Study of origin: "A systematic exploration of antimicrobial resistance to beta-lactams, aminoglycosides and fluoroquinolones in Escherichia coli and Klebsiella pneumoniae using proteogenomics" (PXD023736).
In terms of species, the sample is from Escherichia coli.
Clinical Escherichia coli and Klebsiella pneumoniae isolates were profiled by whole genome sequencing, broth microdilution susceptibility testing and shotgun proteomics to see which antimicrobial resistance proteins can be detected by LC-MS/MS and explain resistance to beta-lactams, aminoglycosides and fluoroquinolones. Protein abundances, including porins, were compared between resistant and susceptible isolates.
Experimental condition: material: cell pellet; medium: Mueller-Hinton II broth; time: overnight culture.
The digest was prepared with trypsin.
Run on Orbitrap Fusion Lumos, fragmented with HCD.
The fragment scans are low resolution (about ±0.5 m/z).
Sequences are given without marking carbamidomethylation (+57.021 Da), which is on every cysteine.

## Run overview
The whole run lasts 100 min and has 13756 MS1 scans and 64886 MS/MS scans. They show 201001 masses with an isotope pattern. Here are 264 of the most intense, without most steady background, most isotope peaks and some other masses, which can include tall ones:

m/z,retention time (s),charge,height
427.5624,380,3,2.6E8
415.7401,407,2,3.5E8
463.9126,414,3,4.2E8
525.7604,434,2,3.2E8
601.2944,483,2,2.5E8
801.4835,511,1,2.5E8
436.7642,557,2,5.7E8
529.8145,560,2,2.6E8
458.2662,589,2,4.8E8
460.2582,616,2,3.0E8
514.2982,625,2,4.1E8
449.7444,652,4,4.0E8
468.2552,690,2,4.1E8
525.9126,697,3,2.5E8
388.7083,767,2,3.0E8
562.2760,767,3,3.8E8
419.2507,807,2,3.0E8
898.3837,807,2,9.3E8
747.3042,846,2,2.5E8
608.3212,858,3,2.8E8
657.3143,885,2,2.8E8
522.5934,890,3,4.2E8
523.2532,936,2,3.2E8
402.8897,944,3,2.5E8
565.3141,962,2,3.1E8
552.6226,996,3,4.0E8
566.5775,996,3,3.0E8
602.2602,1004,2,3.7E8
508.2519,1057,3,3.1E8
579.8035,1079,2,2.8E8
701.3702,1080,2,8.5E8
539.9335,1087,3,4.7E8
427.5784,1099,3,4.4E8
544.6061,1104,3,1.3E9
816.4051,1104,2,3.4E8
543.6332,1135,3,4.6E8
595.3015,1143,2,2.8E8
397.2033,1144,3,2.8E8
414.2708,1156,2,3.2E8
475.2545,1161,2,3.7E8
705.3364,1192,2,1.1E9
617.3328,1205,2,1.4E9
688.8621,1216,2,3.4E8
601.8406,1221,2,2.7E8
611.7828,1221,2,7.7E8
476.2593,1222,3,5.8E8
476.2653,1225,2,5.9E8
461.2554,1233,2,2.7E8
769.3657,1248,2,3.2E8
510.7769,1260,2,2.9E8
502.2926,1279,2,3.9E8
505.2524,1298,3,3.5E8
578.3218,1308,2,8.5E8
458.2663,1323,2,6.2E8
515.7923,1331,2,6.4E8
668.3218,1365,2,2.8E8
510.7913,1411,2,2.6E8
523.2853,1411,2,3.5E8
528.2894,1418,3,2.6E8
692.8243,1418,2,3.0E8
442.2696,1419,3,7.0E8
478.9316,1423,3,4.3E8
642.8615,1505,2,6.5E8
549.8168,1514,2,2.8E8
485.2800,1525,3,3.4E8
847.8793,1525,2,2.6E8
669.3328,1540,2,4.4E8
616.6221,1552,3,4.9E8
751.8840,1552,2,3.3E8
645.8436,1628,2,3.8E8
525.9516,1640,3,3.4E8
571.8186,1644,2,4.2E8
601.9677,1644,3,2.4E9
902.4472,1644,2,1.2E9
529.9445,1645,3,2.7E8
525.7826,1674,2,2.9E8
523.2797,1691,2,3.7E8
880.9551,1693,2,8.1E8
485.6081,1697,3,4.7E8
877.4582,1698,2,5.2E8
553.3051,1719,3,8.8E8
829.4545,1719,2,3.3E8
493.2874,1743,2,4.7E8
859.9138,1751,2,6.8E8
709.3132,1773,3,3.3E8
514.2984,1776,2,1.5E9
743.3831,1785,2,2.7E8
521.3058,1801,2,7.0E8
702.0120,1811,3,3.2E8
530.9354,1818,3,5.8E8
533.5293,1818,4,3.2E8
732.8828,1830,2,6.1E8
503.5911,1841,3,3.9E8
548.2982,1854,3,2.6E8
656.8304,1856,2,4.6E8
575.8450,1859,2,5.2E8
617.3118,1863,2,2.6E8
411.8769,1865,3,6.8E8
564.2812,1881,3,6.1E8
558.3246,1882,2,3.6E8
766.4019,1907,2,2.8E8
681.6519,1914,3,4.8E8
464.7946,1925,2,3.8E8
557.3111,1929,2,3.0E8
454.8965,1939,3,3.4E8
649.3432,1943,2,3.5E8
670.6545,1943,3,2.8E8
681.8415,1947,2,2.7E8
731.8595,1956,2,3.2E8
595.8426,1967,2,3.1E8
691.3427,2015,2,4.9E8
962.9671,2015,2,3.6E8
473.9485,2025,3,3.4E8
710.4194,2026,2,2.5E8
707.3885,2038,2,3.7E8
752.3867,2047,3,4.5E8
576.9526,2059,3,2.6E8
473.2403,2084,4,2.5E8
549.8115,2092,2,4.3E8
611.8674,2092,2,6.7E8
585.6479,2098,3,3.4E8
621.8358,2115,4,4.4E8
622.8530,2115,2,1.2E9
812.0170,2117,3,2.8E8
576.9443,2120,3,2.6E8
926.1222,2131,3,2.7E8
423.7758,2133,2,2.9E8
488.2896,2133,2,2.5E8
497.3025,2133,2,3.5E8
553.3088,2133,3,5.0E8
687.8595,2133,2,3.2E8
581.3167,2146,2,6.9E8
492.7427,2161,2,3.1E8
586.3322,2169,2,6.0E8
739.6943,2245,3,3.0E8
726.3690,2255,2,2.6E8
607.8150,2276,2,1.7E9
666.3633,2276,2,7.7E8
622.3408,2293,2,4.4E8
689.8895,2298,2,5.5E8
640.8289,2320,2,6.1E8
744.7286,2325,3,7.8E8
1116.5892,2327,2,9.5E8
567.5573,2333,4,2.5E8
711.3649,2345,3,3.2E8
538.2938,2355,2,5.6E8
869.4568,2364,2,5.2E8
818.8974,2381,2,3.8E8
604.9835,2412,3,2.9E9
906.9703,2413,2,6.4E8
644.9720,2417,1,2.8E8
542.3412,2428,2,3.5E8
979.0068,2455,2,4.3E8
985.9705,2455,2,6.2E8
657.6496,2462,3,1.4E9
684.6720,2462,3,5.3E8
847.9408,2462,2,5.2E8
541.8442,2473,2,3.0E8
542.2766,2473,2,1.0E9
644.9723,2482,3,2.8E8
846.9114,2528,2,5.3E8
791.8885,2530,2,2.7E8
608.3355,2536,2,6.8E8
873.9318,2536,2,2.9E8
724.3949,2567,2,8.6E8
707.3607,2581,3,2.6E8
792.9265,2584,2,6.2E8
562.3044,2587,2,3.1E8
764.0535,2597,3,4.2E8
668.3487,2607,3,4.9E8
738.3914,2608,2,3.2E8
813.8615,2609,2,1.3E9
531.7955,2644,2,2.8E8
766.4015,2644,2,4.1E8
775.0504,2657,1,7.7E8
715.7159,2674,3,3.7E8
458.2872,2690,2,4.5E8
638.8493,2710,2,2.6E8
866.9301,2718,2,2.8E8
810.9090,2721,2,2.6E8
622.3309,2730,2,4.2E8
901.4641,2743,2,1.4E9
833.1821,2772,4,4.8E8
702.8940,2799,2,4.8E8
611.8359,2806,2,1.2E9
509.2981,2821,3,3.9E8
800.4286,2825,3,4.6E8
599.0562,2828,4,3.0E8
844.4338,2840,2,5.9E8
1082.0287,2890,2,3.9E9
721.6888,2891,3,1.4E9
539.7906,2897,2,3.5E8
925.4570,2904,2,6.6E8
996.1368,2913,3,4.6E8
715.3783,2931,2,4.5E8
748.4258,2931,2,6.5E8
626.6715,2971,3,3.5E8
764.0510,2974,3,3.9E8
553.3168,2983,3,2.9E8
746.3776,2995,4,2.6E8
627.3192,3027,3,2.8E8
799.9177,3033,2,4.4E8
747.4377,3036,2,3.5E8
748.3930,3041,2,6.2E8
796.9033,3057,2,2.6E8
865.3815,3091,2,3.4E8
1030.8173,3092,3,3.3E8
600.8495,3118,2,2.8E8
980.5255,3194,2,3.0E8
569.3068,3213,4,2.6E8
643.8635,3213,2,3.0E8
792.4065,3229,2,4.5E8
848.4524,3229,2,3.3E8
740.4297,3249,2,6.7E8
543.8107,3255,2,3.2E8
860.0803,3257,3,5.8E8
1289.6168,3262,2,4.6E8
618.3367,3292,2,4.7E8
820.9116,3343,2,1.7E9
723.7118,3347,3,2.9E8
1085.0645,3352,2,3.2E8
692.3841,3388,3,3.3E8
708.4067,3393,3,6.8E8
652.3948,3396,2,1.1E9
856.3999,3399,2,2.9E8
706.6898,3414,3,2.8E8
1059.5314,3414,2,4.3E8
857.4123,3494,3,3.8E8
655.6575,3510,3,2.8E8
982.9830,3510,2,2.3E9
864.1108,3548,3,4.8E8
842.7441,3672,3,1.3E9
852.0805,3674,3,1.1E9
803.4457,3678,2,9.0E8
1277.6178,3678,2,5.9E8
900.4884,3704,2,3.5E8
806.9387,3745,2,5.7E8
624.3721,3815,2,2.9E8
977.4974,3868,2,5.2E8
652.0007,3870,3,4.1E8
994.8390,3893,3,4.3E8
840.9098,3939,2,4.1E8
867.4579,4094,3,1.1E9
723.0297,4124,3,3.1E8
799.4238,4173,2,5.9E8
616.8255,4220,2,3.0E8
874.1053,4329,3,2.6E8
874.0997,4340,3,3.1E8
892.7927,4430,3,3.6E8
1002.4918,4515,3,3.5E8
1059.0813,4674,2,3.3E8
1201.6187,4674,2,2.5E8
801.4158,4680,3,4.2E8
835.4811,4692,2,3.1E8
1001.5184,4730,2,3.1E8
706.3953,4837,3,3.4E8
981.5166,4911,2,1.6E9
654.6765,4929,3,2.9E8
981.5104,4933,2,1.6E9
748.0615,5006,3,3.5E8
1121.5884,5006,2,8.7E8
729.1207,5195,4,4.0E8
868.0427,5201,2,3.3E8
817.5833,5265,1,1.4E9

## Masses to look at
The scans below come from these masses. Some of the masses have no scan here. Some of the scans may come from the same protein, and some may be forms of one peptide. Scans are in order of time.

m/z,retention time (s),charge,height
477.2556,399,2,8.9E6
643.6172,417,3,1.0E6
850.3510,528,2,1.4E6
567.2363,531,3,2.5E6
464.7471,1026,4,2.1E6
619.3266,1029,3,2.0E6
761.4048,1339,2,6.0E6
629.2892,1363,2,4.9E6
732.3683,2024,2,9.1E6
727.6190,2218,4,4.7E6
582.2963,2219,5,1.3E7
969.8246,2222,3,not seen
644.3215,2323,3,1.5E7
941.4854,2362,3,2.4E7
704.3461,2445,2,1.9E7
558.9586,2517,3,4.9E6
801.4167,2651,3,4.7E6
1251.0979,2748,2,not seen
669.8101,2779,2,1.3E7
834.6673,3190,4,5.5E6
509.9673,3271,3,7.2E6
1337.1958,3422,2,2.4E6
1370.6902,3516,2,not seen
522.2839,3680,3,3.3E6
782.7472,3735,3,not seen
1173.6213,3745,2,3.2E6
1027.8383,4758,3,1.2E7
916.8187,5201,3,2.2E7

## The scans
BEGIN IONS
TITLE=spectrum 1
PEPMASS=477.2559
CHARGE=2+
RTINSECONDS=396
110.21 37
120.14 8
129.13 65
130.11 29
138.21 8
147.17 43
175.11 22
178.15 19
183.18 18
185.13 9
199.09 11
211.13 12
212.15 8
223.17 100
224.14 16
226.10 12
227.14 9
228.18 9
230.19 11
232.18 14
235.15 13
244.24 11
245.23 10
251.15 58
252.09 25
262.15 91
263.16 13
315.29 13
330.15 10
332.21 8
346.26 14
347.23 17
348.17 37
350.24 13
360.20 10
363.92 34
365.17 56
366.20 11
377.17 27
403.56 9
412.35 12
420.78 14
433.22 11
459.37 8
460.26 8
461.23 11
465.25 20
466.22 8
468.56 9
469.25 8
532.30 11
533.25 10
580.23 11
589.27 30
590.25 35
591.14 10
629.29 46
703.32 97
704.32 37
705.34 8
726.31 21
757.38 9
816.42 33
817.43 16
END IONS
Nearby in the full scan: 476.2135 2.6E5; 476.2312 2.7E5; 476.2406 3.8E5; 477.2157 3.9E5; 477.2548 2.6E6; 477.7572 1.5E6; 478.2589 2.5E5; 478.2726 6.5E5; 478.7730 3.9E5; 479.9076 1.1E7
Annotated peaks: 110.21 immonium H, 129.13 y1-H2O, 147.17 y1, 211.13 b2-NH3, 228.18 b2, 262.15 y2, 348.17 b3-NH3, 363.92 y6²⁺, 365.17 b3, 366.20 b3+i, 377.17 y3, 420.78 y7²⁺, 461.23 b4-NH3, 589.27 y5, 726.31 y6
Likeliest peptide: LNHLVDDK
Estimated confidence: 0.90

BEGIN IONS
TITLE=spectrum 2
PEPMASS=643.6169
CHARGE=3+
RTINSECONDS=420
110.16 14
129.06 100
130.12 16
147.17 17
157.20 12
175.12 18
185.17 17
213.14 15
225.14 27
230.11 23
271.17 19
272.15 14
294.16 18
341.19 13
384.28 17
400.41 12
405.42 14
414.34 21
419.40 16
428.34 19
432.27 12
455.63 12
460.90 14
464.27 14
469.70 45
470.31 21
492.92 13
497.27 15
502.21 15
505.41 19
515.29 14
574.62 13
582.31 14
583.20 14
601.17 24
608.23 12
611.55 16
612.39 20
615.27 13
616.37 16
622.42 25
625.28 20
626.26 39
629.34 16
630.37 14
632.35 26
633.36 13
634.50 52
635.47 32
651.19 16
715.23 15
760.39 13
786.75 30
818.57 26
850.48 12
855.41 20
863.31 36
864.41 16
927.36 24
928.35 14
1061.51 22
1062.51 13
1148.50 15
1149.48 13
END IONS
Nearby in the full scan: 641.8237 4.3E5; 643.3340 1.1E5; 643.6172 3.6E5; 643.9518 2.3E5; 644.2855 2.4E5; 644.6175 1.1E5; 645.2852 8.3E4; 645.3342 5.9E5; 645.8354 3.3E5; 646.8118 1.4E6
Annotated peaks: 129.06 y1-H2O, 147.17 y1, 213.14 b2-NH3, 230.11 b2, 294.16 y2, 341.19 b3-H2O, 419.40 b7-H2O²⁺, 428.34 b7²⁺, 464.27 y7²⁺, 492.92 b8-H2O²⁺, 515.29 b4, 608.23 b10²⁺, 612.39 b5-NH3, 629.34 b5, 651.19 y10²⁺, 715.23 y5, 818.57 b13²⁺, 850.48 y13²⁺, 855.41 b7, 927.36 y7, 928.35 y7+i
Likeliest peptide: TKERNPEM[Oxidation]PDYEEM[Oxidation]K
Estimated confidence: 0.99

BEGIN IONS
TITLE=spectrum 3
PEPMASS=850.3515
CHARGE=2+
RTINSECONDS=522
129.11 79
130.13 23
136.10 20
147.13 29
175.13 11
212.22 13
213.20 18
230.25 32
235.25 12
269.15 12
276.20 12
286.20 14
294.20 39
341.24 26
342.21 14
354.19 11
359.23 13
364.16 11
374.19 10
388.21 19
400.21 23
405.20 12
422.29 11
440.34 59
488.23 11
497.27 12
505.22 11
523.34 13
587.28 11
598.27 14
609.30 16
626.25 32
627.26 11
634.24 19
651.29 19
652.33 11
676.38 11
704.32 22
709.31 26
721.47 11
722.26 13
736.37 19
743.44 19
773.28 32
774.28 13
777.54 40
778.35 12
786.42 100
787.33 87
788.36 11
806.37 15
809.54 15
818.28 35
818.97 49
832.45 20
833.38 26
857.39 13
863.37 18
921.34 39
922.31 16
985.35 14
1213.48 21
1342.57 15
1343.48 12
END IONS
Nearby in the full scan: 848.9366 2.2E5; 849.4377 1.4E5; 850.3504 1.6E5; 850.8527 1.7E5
Relative to scan 2, the neutral mass is about 229.14 Da lighter. Recurring here: scan 2's y1 and y2. Moved by the same mass: that scan's b4 to 286.20 (b2 here), b5 to 400.21 (b3 here), b7 to 626.25 (b5 here).
Annotated peaks: 129.11 y1-H2O, 136.10 immonium Y, 147.13 y1, 269.15 b2-NH3, 276.20 y2-H2O, 286.20 b2, 294.20 y2, 400.21 b3, 405.20 y3-H2O, 497.27 b4, 598.27 a5, 609.30 b5-NH3, 626.25 b5, 627.26 b5+i, 773.28 b6, 774.28 b6+i, 777.54 b12²⁺, 985.35 b8
Likeliest peptide: ERNPEM[Oxidation]PDYEEM[Oxidation]K
Estimated confidence: 0.99

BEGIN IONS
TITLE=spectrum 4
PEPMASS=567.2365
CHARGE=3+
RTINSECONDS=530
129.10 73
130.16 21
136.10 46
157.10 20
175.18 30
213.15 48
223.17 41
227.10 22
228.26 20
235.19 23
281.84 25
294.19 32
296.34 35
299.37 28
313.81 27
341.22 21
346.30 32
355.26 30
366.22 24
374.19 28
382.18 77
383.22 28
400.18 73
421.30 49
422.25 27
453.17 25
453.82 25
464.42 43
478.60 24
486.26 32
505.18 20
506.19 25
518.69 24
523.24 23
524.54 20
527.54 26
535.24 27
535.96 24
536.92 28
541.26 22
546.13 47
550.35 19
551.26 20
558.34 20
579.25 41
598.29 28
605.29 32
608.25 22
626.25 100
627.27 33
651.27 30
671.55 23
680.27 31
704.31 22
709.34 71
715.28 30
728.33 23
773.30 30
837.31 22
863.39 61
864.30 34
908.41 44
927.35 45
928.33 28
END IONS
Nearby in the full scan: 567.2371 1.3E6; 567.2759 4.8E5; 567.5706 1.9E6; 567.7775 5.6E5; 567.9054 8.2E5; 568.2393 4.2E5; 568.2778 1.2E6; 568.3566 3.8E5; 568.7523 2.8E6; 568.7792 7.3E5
Same neutral mass as scan 3, at another charge and at about the same time. The peaks in common include scan 3's b3, b5, b6 and y2.
Annotated peaks: 129.10 y1-H2O, 136.10 immonium Y, 294.19 y2, 313.81 b5²⁺, 382.18 b3-H2O, 383.22 b3-H2O+i, 400.18 b3, 464.42 y7²⁺, 524.54 y12³⁺, 535.24 y4-NH3, 598.29 a5, 608.25 b5-H2O, 626.25 b5, 627.27 b5+i, 715.28 y5, 773.30 b6, 927.35 y7, 928.33 y7+i
Likeliest peptide: ERNPEM[Oxidation]PDYEEM[Oxidation]K
Estimated confidence: 0.90

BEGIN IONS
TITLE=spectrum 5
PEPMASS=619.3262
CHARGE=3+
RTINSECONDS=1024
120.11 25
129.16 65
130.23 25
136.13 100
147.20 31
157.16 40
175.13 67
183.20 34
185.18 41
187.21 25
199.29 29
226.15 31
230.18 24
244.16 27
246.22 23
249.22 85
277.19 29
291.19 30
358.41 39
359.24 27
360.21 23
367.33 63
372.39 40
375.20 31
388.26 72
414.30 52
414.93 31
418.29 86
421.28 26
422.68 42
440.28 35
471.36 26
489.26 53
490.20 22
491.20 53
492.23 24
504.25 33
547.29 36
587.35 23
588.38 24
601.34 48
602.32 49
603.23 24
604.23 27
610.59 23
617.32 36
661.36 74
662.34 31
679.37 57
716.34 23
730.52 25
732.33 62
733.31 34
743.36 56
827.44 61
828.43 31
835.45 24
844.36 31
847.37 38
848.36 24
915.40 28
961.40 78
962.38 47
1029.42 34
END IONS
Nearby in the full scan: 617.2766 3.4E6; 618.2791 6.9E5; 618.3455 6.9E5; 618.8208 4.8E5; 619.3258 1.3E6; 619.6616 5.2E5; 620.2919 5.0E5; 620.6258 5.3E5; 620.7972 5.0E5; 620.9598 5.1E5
Annotated peaks: 120.11 immonium F, 129.16 y1-H2O, 147.20 y1, 187.21 y2-NH3, 291.19 y3, 375.20 b3, 388.26 y4, 414.30 y8²⁺, 422.68 b7²⁺, 471.36 y9²⁺, 489.26 y5, 490.20 y5+i, 504.25 b4, 610.59 y12-H2O²⁺, 617.32 y6, 716.34 b6, 730.52 y7, 844.36 b7, 915.40 b8, 1029.42 b9
Likeliest peptide: AFREDPQANPLKTPSGK
Estimated confidence: 0.99

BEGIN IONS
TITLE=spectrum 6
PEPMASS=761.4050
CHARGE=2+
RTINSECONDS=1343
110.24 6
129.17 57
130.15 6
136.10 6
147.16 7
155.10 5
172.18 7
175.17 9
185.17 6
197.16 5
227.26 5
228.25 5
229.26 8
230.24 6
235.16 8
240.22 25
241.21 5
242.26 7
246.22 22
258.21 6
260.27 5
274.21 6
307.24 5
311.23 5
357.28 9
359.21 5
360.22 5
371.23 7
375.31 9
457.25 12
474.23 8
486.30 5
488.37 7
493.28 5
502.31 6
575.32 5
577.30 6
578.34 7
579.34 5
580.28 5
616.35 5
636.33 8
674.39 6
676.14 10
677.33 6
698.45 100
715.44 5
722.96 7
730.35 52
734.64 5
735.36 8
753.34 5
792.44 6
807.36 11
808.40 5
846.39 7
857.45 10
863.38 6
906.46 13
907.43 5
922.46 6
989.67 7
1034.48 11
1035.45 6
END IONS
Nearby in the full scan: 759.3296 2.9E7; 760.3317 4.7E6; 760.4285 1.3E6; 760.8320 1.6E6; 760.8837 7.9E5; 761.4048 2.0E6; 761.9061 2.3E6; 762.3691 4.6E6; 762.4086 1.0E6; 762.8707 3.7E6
Annotated peaks: 110.24 immonium H, 155.10 b2-NH3, 172.18 b2, 229.26 y2-NH3, 246.22 y2, 357.28 y3-H2O, 375.31 y3, 488.37 y4, 493.28 b5, 580.28 b6, 616.35 y5, 676.14 y12²⁺, 698.45 y6-NH3, 715.44 y6, 807.36 b8, 808.40 b8+i, 906.46 b9, 907.43 b9+i, 1034.48 b10, 1035.45 b10+i
Likeliest peptide: GNPSHSNLVQIEKV
Estimated confidence: 0.99

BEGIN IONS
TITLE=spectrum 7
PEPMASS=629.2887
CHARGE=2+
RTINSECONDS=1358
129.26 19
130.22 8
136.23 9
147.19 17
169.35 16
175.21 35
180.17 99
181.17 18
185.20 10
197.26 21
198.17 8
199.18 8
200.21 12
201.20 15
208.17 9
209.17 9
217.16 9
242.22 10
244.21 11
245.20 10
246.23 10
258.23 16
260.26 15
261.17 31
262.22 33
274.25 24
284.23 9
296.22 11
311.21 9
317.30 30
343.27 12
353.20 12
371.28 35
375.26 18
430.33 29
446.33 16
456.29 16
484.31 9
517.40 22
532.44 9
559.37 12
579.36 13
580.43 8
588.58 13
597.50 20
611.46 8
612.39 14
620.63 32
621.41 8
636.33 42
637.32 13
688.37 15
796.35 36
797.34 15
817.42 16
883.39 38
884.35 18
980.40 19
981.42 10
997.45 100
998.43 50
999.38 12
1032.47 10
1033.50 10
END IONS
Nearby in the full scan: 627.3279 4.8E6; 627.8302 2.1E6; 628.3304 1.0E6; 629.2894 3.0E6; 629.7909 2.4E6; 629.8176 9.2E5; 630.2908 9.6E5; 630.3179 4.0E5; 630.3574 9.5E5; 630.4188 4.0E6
Annotated peaks: 175.21 y1, 244.21 y2-H2O, 261.17 b2, 262.22 y2, 375.26 y3 or b3, 579.36 y5, 620.63 precursor-H2O²⁺, 636.33 y6, 637.32 y6+i, 796.35 y7, 797.34 y7+i, 883.39 y8 or b8, 997.45 y9, 998.43 y9+i
Likeliest peptide: LM[Oxidation]NSCGGFLSR
Estimated confidence: 0.99

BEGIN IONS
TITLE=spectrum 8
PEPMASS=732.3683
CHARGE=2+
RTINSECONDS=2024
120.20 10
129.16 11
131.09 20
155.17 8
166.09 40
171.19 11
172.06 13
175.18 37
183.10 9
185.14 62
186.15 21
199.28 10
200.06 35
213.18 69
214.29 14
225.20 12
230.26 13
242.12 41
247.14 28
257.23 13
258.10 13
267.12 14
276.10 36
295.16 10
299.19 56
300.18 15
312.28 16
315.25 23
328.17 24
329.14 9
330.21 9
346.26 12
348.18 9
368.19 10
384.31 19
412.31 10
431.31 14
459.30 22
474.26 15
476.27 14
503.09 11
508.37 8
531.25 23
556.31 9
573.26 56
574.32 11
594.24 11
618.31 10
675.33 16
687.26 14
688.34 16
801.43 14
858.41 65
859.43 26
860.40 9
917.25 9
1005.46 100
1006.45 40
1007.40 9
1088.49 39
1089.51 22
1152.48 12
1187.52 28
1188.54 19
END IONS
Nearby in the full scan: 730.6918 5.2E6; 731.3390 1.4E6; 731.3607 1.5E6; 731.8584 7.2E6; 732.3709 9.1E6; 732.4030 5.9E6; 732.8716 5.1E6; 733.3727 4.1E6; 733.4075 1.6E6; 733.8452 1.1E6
Annotated peaks: 120.20 immonium F, 175.18 y1, 185.14 a2, 213.18 b2, 258.10 y2-H2O, 276.10 y2, 312.28 b3, 431.31 a4, 459.30 b4, 476.27 y4, 556.31 y5-NH3, 573.26 y5, 574.32 y5+i, 687.26 y6, 801.43 y7, 858.41 y8, 859.43 y8+i, 1005.46 y9, 1006.45 y9+i, 1152.48 y10
Likeliest peptide: LVVM[Oxidation]FGNNPAETR
Estimated confidence: 0.99

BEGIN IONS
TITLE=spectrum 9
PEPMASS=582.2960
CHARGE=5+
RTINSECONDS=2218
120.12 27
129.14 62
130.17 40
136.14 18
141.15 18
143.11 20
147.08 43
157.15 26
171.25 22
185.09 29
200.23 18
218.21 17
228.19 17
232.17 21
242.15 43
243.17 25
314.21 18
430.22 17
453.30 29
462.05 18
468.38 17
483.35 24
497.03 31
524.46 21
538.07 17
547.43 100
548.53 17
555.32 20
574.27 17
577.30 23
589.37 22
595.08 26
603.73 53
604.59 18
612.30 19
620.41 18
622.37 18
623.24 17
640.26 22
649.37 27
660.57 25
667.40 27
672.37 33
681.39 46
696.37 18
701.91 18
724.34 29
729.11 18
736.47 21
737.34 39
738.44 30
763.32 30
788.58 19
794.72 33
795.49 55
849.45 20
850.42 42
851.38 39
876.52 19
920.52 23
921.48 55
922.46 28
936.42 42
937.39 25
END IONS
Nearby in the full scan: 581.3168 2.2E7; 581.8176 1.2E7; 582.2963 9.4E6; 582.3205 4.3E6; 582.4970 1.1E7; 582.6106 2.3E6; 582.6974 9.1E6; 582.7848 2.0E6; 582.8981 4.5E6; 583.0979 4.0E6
Annotated peaks: 120.12 immonium F, 129.14 y1-H2O, 147.08 y1, 200.23 y2-H2O, 218.21 y2, 314.21 y3-NH3, 453.30 y8²⁺ or a4, 497.03 y9²⁺, 538.07 b5, 547.43 y10²⁺, 612.30 y6, 660.57 y12²⁺, 672.37 b13-H2O²⁺, 681.39 b13²⁺, 794.72 b15²⁺, 921.48 b26³⁺
Likeliest peptide: ADM[Oxidation]FGDRVDHGGSINILTSHRPSPLAK
Estimated confidence: 0.90

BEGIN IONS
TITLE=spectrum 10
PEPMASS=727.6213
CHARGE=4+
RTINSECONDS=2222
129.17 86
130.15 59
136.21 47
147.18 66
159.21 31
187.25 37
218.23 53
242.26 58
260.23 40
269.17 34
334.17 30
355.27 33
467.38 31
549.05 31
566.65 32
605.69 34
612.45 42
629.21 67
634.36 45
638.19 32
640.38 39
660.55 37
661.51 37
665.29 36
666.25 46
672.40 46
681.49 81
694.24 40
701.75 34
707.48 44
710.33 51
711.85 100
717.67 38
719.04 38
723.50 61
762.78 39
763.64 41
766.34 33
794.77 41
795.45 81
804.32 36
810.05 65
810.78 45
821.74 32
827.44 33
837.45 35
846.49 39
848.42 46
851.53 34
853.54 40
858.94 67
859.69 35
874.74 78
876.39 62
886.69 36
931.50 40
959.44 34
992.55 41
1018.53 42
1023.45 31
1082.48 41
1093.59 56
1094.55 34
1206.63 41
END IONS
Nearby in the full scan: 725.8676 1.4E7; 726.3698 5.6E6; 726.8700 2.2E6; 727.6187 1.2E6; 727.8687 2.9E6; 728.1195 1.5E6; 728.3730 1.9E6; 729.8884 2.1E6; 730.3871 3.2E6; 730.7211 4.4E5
Same neutral mass as scan 9, at another charge and at about the same time. Recurring here: scan 9's b13²⁺, b15²⁺, y1, y2 and y6.
Annotated peaks: 129.17 y1-H2O, 147.18 y1, 159.21 a2, 187.25 b2, 218.23 y2, 334.17 b3, 612.45 y6, 681.49 b13²⁺, 717.67 y13²⁺, 723.50 precursor-H2O⁴⁺, 794.77 b15²⁺, 810.05 y23³⁺, 851.53 b16²⁺, 874.74 y17²⁺, 992.55 y9, 1023.45 b9, 1093.59 y10, 1094.55 y10+i, 1206.63 y11
Likeliest peptide: ADM[Oxidation]FGDRVDHGGSINILTSHRPSPLAK
Estimated confidence: 0.99

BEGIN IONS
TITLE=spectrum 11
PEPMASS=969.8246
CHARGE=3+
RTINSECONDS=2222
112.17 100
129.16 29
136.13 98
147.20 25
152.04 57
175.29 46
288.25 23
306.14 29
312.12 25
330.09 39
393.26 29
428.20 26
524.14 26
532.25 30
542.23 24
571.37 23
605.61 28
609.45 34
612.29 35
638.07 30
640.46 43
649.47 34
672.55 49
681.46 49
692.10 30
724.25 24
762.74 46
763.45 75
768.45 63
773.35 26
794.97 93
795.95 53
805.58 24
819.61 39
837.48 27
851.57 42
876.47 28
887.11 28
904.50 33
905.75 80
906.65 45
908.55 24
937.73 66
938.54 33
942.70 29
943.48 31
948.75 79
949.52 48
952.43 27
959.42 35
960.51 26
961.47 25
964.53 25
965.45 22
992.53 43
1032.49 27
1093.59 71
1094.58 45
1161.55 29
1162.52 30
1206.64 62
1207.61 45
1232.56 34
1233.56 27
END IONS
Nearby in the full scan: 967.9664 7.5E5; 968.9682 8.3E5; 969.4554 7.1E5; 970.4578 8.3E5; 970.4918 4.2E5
The same neutral mass as scan 10, at another charge and at about the same time. Shared peaks include scan 10's b13²⁺, b15²⁺, b16²⁺, y1, y6, y9, y10 and y11.
Annotated peaks: 129.16 y1-H2O, 147.20 y1, 306.14 a3, 428.20 y4, 605.61 b17³⁺, 609.45 b11²⁺, 612.29 y6, 638.07 b12²⁺, 681.46 b13²⁺, 768.45 y7, 794.97 b15²⁺, 837.48 y16-NH3²⁺ or y16-H2O²⁺, 851.57 b16²⁺, 943.48 y18²⁺, 992.53 y9, 1093.59 y10, 1094.58 y10+i, 1206.64 y11, 1207.61 y11+i
Likeliest peptide: ADM[Oxidation]FGDRVDHGGSINILTSHRPSPLAK
Estimated confidence: 0.99

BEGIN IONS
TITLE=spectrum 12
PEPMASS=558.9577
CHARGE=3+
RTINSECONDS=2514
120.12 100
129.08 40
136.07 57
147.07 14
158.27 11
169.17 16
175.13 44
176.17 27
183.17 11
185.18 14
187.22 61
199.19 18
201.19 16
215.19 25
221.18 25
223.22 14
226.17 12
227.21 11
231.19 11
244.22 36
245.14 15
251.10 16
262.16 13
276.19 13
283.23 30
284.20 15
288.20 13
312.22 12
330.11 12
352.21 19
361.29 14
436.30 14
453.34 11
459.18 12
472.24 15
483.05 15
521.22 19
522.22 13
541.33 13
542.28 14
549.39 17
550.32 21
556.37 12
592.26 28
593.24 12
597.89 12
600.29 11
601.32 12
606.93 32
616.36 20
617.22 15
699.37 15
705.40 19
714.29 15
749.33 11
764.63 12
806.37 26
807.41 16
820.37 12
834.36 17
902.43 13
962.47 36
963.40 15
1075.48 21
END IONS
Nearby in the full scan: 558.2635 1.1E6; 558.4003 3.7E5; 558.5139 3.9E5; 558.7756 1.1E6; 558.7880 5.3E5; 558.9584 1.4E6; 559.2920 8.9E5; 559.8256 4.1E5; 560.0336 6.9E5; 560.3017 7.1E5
Annotated peaks: 120.12 immonium F, 175.13 y1, 221.18 a2, 262.16 y2, 361.29 y3, 521.22 y4, 542.28 b9²⁺, 592.26 y5, 593.24 y5+i, 600.29 b5, 606.93 y10²⁺, 705.40 y6, 764.63 y13²⁺, 834.36 y7, 962.47 y8, 963.40 y8+i, 1075.48 y9
Likeliest peptide: FTTIHIQELACVSR
Estimated confidence: 0.99

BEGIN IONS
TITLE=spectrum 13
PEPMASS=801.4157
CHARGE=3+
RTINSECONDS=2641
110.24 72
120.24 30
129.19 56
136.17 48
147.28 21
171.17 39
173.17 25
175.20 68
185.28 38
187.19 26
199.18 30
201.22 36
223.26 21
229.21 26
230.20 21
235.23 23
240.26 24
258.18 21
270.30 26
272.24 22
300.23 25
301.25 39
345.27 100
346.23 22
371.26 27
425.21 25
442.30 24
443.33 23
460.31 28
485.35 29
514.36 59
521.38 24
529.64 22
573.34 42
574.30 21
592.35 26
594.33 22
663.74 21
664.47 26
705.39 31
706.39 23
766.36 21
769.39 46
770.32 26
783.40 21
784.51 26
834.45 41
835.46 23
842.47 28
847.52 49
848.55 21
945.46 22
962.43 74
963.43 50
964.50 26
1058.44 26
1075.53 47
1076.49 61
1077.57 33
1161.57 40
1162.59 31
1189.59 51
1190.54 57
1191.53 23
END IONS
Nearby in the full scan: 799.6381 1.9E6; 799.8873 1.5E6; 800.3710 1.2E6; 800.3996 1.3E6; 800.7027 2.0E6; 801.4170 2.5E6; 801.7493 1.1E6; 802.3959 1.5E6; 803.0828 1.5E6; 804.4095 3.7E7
Annotated peaks: 110.24 immonium H, 171.17 a2, 175.20 y1, 199.18 b2, 592.35 y5, 663.74 b11²⁺ or y11²⁺, 705.39 y6, 784.51 b13²⁺, 834.45 y7, 835.46 y7+i, 945.46 y8-NH3, 962.43 y8, 963.43 y8+i, 1058.44 b9-H2O or y9-NH3, 1075.53 y9, 1076.49 b9, 1077.57 b9+i, 1189.59 b10
Likeliest peptide: VVQEDRFTTIHIQELACVSR as its M+1 isotope
Estimated confidence: 0.90

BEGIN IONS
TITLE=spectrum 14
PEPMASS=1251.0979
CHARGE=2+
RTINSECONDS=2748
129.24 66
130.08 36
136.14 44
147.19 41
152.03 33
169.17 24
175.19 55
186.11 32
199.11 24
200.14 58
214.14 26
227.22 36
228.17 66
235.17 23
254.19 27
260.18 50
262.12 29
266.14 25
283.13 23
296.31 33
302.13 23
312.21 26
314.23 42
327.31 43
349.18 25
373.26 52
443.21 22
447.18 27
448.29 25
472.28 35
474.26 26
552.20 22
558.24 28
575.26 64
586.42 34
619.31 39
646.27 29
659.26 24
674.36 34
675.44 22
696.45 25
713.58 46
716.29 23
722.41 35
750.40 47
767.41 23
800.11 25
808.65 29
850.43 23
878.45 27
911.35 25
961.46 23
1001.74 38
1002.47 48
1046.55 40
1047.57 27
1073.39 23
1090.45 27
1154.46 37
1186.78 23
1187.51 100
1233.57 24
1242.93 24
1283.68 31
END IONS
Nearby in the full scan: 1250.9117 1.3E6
Annotated peaks: 147.19 y1, 200.14 a2, 228.17 b2, 260.18 y2, 327.31 b3, 373.26 y3, 472.28 y4, 586.42 y5, 674.36 y12²⁺, 722.41 a7, 750.40 b7, 850.43 a8, 878.45 b8, 1002.47 y17²⁺, 1046.55 y9, 1047.57 y9+i, 1154.46 b10, 1233.57 b11-H2O
Likeliest peptide: NIVDGNHQM[Oxidation]EPGM[Oxidation]PESFNVLLK
Estimated confidence: 0.99

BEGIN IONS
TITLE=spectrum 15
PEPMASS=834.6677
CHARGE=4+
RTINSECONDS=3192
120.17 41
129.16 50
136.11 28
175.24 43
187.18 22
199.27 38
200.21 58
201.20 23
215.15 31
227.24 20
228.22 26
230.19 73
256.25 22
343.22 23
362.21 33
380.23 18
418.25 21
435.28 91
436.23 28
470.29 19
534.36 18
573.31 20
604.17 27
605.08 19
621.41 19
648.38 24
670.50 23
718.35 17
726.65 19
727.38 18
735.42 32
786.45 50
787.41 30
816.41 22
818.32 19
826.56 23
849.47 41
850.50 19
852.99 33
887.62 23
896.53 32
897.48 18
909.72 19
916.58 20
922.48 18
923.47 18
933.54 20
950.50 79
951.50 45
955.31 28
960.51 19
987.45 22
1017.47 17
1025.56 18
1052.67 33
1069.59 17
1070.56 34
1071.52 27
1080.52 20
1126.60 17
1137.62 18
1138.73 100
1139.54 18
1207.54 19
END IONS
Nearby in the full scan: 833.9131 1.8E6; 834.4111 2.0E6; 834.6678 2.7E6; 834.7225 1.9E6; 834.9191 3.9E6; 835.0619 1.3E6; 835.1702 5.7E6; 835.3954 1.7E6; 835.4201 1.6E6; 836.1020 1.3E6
Annotated peaks: 136.11 immonium Y, 175.24 y1, 199.27 a2, 227.24 b2, 418.25 y3-NH3, 435.28 y3, 436.23 y3+i, 470.29 b4, 534.36 y4, 648.38 y5, 670.50 b12²⁺, 718.35 y6-NH3, 735.42 y6, 786.45 b7-H2O, 849.47 y7, 850.50 y7+i, 887.62 b16²⁺, 933.54 b8, 950.50 y8, 951.50 y8+i, 987.45 b9-NH3, 1080.52 b21²⁺
Likeliest peptide: ILKDYGNEAVHVLYGTGVDGGNITNSNVPYR
Estimated confidence: 0.90

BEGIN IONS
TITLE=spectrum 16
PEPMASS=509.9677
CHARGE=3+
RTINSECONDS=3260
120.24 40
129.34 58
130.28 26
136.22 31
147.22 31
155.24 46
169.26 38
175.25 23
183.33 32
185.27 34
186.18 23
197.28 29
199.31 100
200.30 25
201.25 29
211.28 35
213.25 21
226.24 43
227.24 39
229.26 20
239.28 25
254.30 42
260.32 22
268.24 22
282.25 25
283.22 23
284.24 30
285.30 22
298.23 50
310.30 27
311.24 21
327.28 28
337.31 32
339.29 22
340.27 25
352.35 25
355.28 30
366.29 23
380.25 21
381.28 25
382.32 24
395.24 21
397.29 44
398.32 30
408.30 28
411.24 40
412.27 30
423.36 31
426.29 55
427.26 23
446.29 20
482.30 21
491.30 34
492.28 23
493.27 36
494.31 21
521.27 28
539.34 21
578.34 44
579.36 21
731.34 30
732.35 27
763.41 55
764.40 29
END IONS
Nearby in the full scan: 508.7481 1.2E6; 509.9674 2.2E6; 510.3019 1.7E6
Annotated peaks: 147.22 y1, 199.31 a2, 260.32 y2, 381.28 b4, 521.27 y4, 578.34 y5, 579.36 y5+i, 763.41 y7, 764.40 y7+i
Likeliest peptide: ILPGVTAIGQGAW[Trp->Kynurenin]LK
Estimated confidence: 0.30

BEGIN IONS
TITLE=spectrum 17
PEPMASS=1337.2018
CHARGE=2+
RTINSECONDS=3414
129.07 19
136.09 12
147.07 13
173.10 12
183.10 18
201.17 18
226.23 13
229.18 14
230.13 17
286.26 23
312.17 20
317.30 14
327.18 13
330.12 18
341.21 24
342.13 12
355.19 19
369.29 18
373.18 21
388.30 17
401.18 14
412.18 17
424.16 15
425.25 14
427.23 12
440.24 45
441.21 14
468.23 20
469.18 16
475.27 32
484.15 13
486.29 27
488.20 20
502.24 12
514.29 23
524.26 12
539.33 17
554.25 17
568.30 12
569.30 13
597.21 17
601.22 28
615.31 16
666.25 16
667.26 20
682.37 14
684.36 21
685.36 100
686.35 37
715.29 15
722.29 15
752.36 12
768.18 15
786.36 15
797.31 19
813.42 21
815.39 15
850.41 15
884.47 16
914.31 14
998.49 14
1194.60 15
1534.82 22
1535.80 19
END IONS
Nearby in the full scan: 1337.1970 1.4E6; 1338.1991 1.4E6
Annotated peaks: 129.07 y1-H2O, 147.07 y1, 173.10 a2, 183.10 b2-H2O, 201.17 b2, 229.18 y2-NH3, 286.26 a3, 317.30 y3, 388.30 y4, 468.23 b5-H2O, 475.27 y5, 486.29 b5, 685.36 y7, 686.35 y7+i, 797.31 b8-H2O, 813.42 y8, 815.39 b8, 884.47 y9, 998.49 y10
Likeliest peptide: LSLGDLDTLM[Oxidation]PQDM[Oxidation]INAKPISAAVK
Estimated confidence: 0.90

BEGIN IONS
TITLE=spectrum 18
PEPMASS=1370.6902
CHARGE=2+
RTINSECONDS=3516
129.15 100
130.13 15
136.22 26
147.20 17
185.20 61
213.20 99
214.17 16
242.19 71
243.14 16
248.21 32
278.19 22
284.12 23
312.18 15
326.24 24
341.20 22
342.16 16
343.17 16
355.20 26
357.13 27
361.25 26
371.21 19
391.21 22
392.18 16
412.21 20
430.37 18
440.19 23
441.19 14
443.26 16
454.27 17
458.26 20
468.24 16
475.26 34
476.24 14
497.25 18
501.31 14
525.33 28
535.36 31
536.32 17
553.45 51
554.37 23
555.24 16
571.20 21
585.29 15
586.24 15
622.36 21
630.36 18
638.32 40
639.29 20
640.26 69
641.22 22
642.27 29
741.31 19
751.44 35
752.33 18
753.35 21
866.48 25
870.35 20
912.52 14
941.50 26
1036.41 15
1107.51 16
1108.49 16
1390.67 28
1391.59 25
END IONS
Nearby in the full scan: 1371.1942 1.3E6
Annotated peaks: 129.15 y1-H2O, 136.22 immonium Y, 147.20 y1, 185.20 a2, 213.20 b2, 248.21 y2, 326.24 b3, 361.25 y3, 454.27 b4, 458.26 y4-NH3, 475.26 y4, 476.24 y4+i, 525.33 a5, 535.36 b5-H2O, 553.45 b5, 554.37 b5+i, 638.32 y5, 639.29 y5+i, 751.44 y6, 752.33 y6+i, 866.48 y7, 1107.51 y10, 1390.67 y13, 1391.59 y13+i
Likeliest peptide: IVIKVNEDEM[Oxidation]YPGEAGIDIYNLTK
Estimated confidence: 0.99

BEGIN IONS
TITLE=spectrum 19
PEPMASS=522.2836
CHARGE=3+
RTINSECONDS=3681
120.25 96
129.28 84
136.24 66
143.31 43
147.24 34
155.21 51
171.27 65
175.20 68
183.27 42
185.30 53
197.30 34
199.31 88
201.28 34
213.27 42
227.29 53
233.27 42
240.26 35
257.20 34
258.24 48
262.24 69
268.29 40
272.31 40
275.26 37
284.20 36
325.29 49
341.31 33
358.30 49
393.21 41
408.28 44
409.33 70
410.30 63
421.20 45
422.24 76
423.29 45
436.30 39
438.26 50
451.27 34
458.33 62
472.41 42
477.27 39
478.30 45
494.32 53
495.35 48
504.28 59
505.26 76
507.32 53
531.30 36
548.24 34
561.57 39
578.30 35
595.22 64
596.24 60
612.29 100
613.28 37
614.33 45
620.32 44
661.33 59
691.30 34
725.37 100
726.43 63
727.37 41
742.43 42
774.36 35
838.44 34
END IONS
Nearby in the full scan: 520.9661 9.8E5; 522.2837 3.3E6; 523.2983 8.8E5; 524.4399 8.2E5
Annotated peaks: 147.24 y1, 262.24 a3, 275.26 y2, 422.24 y3, 477.27 b10²⁺, 561.57 y9²⁺, 612.29 y4, 613.28 y4+i, 614.33 b7, 725.37 y5, 838.44 y6
Likeliest peptide: TSTPGLGLLLW[Trp->Kynurenin]M[Oxidation]QK
Estimated confidence: 0.90

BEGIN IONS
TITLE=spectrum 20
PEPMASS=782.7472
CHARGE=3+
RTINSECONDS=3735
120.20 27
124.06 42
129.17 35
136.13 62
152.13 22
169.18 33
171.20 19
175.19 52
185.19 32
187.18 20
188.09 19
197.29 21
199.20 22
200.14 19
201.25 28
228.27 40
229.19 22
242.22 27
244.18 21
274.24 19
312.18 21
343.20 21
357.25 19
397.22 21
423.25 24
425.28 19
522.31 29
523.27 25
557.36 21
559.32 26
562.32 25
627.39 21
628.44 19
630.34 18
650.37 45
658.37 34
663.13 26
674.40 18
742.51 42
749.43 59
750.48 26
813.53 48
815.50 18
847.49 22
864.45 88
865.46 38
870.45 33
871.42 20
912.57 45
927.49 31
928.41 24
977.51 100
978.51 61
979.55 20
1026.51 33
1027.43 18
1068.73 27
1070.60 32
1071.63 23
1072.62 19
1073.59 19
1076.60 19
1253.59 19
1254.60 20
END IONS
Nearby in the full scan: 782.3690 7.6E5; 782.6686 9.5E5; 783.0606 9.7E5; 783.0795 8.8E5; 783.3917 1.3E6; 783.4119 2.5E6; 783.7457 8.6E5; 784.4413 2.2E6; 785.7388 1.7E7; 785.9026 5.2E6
Annotated peaks: 120.20 immonium F, 175.19 y1, 423.25 y3, 522.31 y4, 559.32 b5, 630.34 a6, 650.37 y5, 658.37 b6, 749.43 y6, 750.48 y6+i, 847.49 y7-NH3, 864.45 y7, 865.46 y7+i, 977.51 y8, 978.51 y8+i, 1076.60 y9, 1253.59 b13-NH3
Likeliest peptide: DSSLRVPNGVSGTVIDVQVFTR
Estimated confidence: 0.90

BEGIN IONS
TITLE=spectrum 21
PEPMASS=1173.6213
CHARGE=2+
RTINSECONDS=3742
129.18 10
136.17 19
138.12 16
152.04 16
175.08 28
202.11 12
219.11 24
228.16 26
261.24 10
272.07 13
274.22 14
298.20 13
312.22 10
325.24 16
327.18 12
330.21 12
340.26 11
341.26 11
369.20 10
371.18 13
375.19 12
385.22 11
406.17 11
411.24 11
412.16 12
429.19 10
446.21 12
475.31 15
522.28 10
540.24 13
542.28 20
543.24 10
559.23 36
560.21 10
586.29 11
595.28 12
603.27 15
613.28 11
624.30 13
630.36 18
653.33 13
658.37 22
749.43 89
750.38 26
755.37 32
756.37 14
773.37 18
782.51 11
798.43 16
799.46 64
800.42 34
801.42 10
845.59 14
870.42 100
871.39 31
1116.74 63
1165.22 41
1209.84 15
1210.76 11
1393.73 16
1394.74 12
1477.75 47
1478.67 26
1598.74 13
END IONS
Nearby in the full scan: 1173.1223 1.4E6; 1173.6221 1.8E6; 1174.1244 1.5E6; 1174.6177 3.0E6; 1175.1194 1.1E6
Same neutral mass as scan 20, at another charge and at about the same time. Shared peaks include that scan's b5, b6, y4 and y6.
Annotated peaks: 175.08 y1 or a2, 272.07 b3-H2O, 375.19 a4, 385.22 b4-H2O, 406.17 y3-NH3, 522.28 y4, 542.28 b5-NH3, 559.23 b5, 560.21 b5+i, 630.36 a6, 658.37 b6, 749.43 y6, 750.38 y6+i, 755.37 b7, 756.37 b7+i, 799.46 b16²⁺, 1477.75 y14, 1478.67 y14+i
Likeliest peptide: DSSLRVPNGVSGTVIDVQVFTR
Estimated confidence: 0.90

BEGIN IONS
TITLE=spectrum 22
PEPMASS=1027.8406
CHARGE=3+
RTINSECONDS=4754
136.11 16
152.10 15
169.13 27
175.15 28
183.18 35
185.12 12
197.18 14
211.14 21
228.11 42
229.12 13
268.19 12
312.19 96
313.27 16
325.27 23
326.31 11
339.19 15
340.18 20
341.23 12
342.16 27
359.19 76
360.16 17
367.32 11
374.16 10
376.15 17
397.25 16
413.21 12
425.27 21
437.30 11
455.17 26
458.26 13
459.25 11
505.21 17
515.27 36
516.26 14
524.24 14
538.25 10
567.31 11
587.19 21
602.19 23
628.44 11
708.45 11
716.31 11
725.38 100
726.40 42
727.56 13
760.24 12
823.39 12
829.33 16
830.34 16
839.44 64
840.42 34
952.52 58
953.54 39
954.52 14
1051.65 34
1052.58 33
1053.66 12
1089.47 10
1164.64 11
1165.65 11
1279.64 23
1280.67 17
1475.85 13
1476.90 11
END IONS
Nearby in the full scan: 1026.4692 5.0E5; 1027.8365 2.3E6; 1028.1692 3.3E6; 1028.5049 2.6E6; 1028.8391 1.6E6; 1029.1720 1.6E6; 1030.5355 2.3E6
Annotated peaks: 136.11 immonium Y, 175.15 y1, 228.11 b2, 325.27 b3, 342.16 y3-NH3, 359.19 y3, 360.16 y3+i, 458.26 y4, 515.27 y5, 516.26 y5+i, 567.31 b5, 628.44 y6, 708.45 y7-NH3, 725.38 y7, 726.40 y7+i, 829.33 b7, 839.44 y8, 840.42 y8+i, 952.52 y9, 953.54 y9+i, 1051.65 y10, 1089.47 b9, 1164.64 y11, 1279.64 y12, 1280.67 y12+i, 1475.85 y14, 1476.90 y14+i
Likeliest peptide: INPIEDM[Oxidation]PYDEN[Deamidated]GTPVDIVLNPLGVPSR
Estimated confidence: 0.70
Other contenders: INPIEDM[Oxidation]PYDENGTPVDIVLN[Deamidated]PLGVPSR (confidence 0.15)
These differ only in where the modification sits.

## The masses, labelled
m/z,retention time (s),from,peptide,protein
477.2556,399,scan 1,LNHLVDDK,rpoB
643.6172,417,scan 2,TKERNPEM[Oxidation]PDYEEM[Oxidation]K,ynfF
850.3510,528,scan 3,ERNPEM[Oxidation]PDYEEM[Oxidation]K,ynfF
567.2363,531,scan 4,ERNPEM[Oxidation]PDYEEM[Oxidation]K,ynfF
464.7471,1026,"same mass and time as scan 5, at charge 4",AFREDPQANPLKTPSGK,ynfF
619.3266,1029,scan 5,AFREDPQANPLKTPSGK,ynfF
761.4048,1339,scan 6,GNPSHSNLVQIEKV,ynfF
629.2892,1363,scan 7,LM[Oxidation]NSCGGFLSR,ynfF
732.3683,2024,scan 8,LVVM[Oxidation]FGNNPAETR,ynfF (or a close relative)
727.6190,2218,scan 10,ADM[Oxidation]FGDRVDHGGSINILTSHRPSPLAK,ynfF
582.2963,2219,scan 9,ADM[Oxidation]FGDRVDHGGSINILTSHRPSPLAK,ynfF
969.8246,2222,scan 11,ADM[Oxidation]FGDRVDHGGSINILTSHRPSPLAK,ynfF
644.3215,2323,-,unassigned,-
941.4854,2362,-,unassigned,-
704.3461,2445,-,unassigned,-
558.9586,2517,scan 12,FTTIHIQELACVSR,rpoB
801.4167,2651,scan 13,VVQEDRFTTIHIQELACVSR as its M+1 isotope,rpoB
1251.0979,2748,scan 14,NIVDGNHQM[Oxidation]EPGM[Oxidation]PESFNVLLK,rpoB
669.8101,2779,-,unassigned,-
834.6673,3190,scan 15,ILKDYGNEAVHVLYGTGVDGGNITNSNVPYR,ynfF
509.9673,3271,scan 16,ILPGVTAIGQGAW[Trp->Kynurenin]LK (only a guess),"ynfF, if the peptide is right"
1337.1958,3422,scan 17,LSLGDLDTLM[Oxidation]PQDM[Oxidation]INAKPISAAVK,rpoB
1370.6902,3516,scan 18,IVIKVNEDEM[Oxidation]YPGEAGIDIYNLTK,rpoB
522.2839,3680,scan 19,TSTPGLGLLLW[Trp->Kynurenin]M[Oxidation]QK,thiB
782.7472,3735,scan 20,DSSLRVPNGVSGTVIDVQVFTR,rpoB
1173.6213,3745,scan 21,DSSLRVPNGVSGTVIDVQVFTR,rpoB
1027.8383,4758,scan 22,INPIEDM[Oxidation]PYDEN[Deamidated]GTPVDIVLNPLGVPSR (site uncertain),rpoB
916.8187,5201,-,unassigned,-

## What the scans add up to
- Scans 1, 12, 13, 14, 17, 18, 20, 21 and 22: 8 peptides of DNA-directed RNA polymerase subunit beta (rpoB, P0A8V4). These scans cover residues 479-503, 732-755, 822-841, 915-936, 1079-1106, 1235-1242 and 1307-1328 of its 1342 residues.
- Scans 2, 3, 4, 5, 6, 7, 8, 9, 10, 11 and 15: 8 peptides of Probable dimethyl sulfoxide reductase chain YnfF (ynfF, P77783). These scans cover residues 149-190, 223-235, 591-605, 624-640 and 767-807 of its 807 residues. 1 of the peptides could also come from a close relative. Scan 16 may belong here too.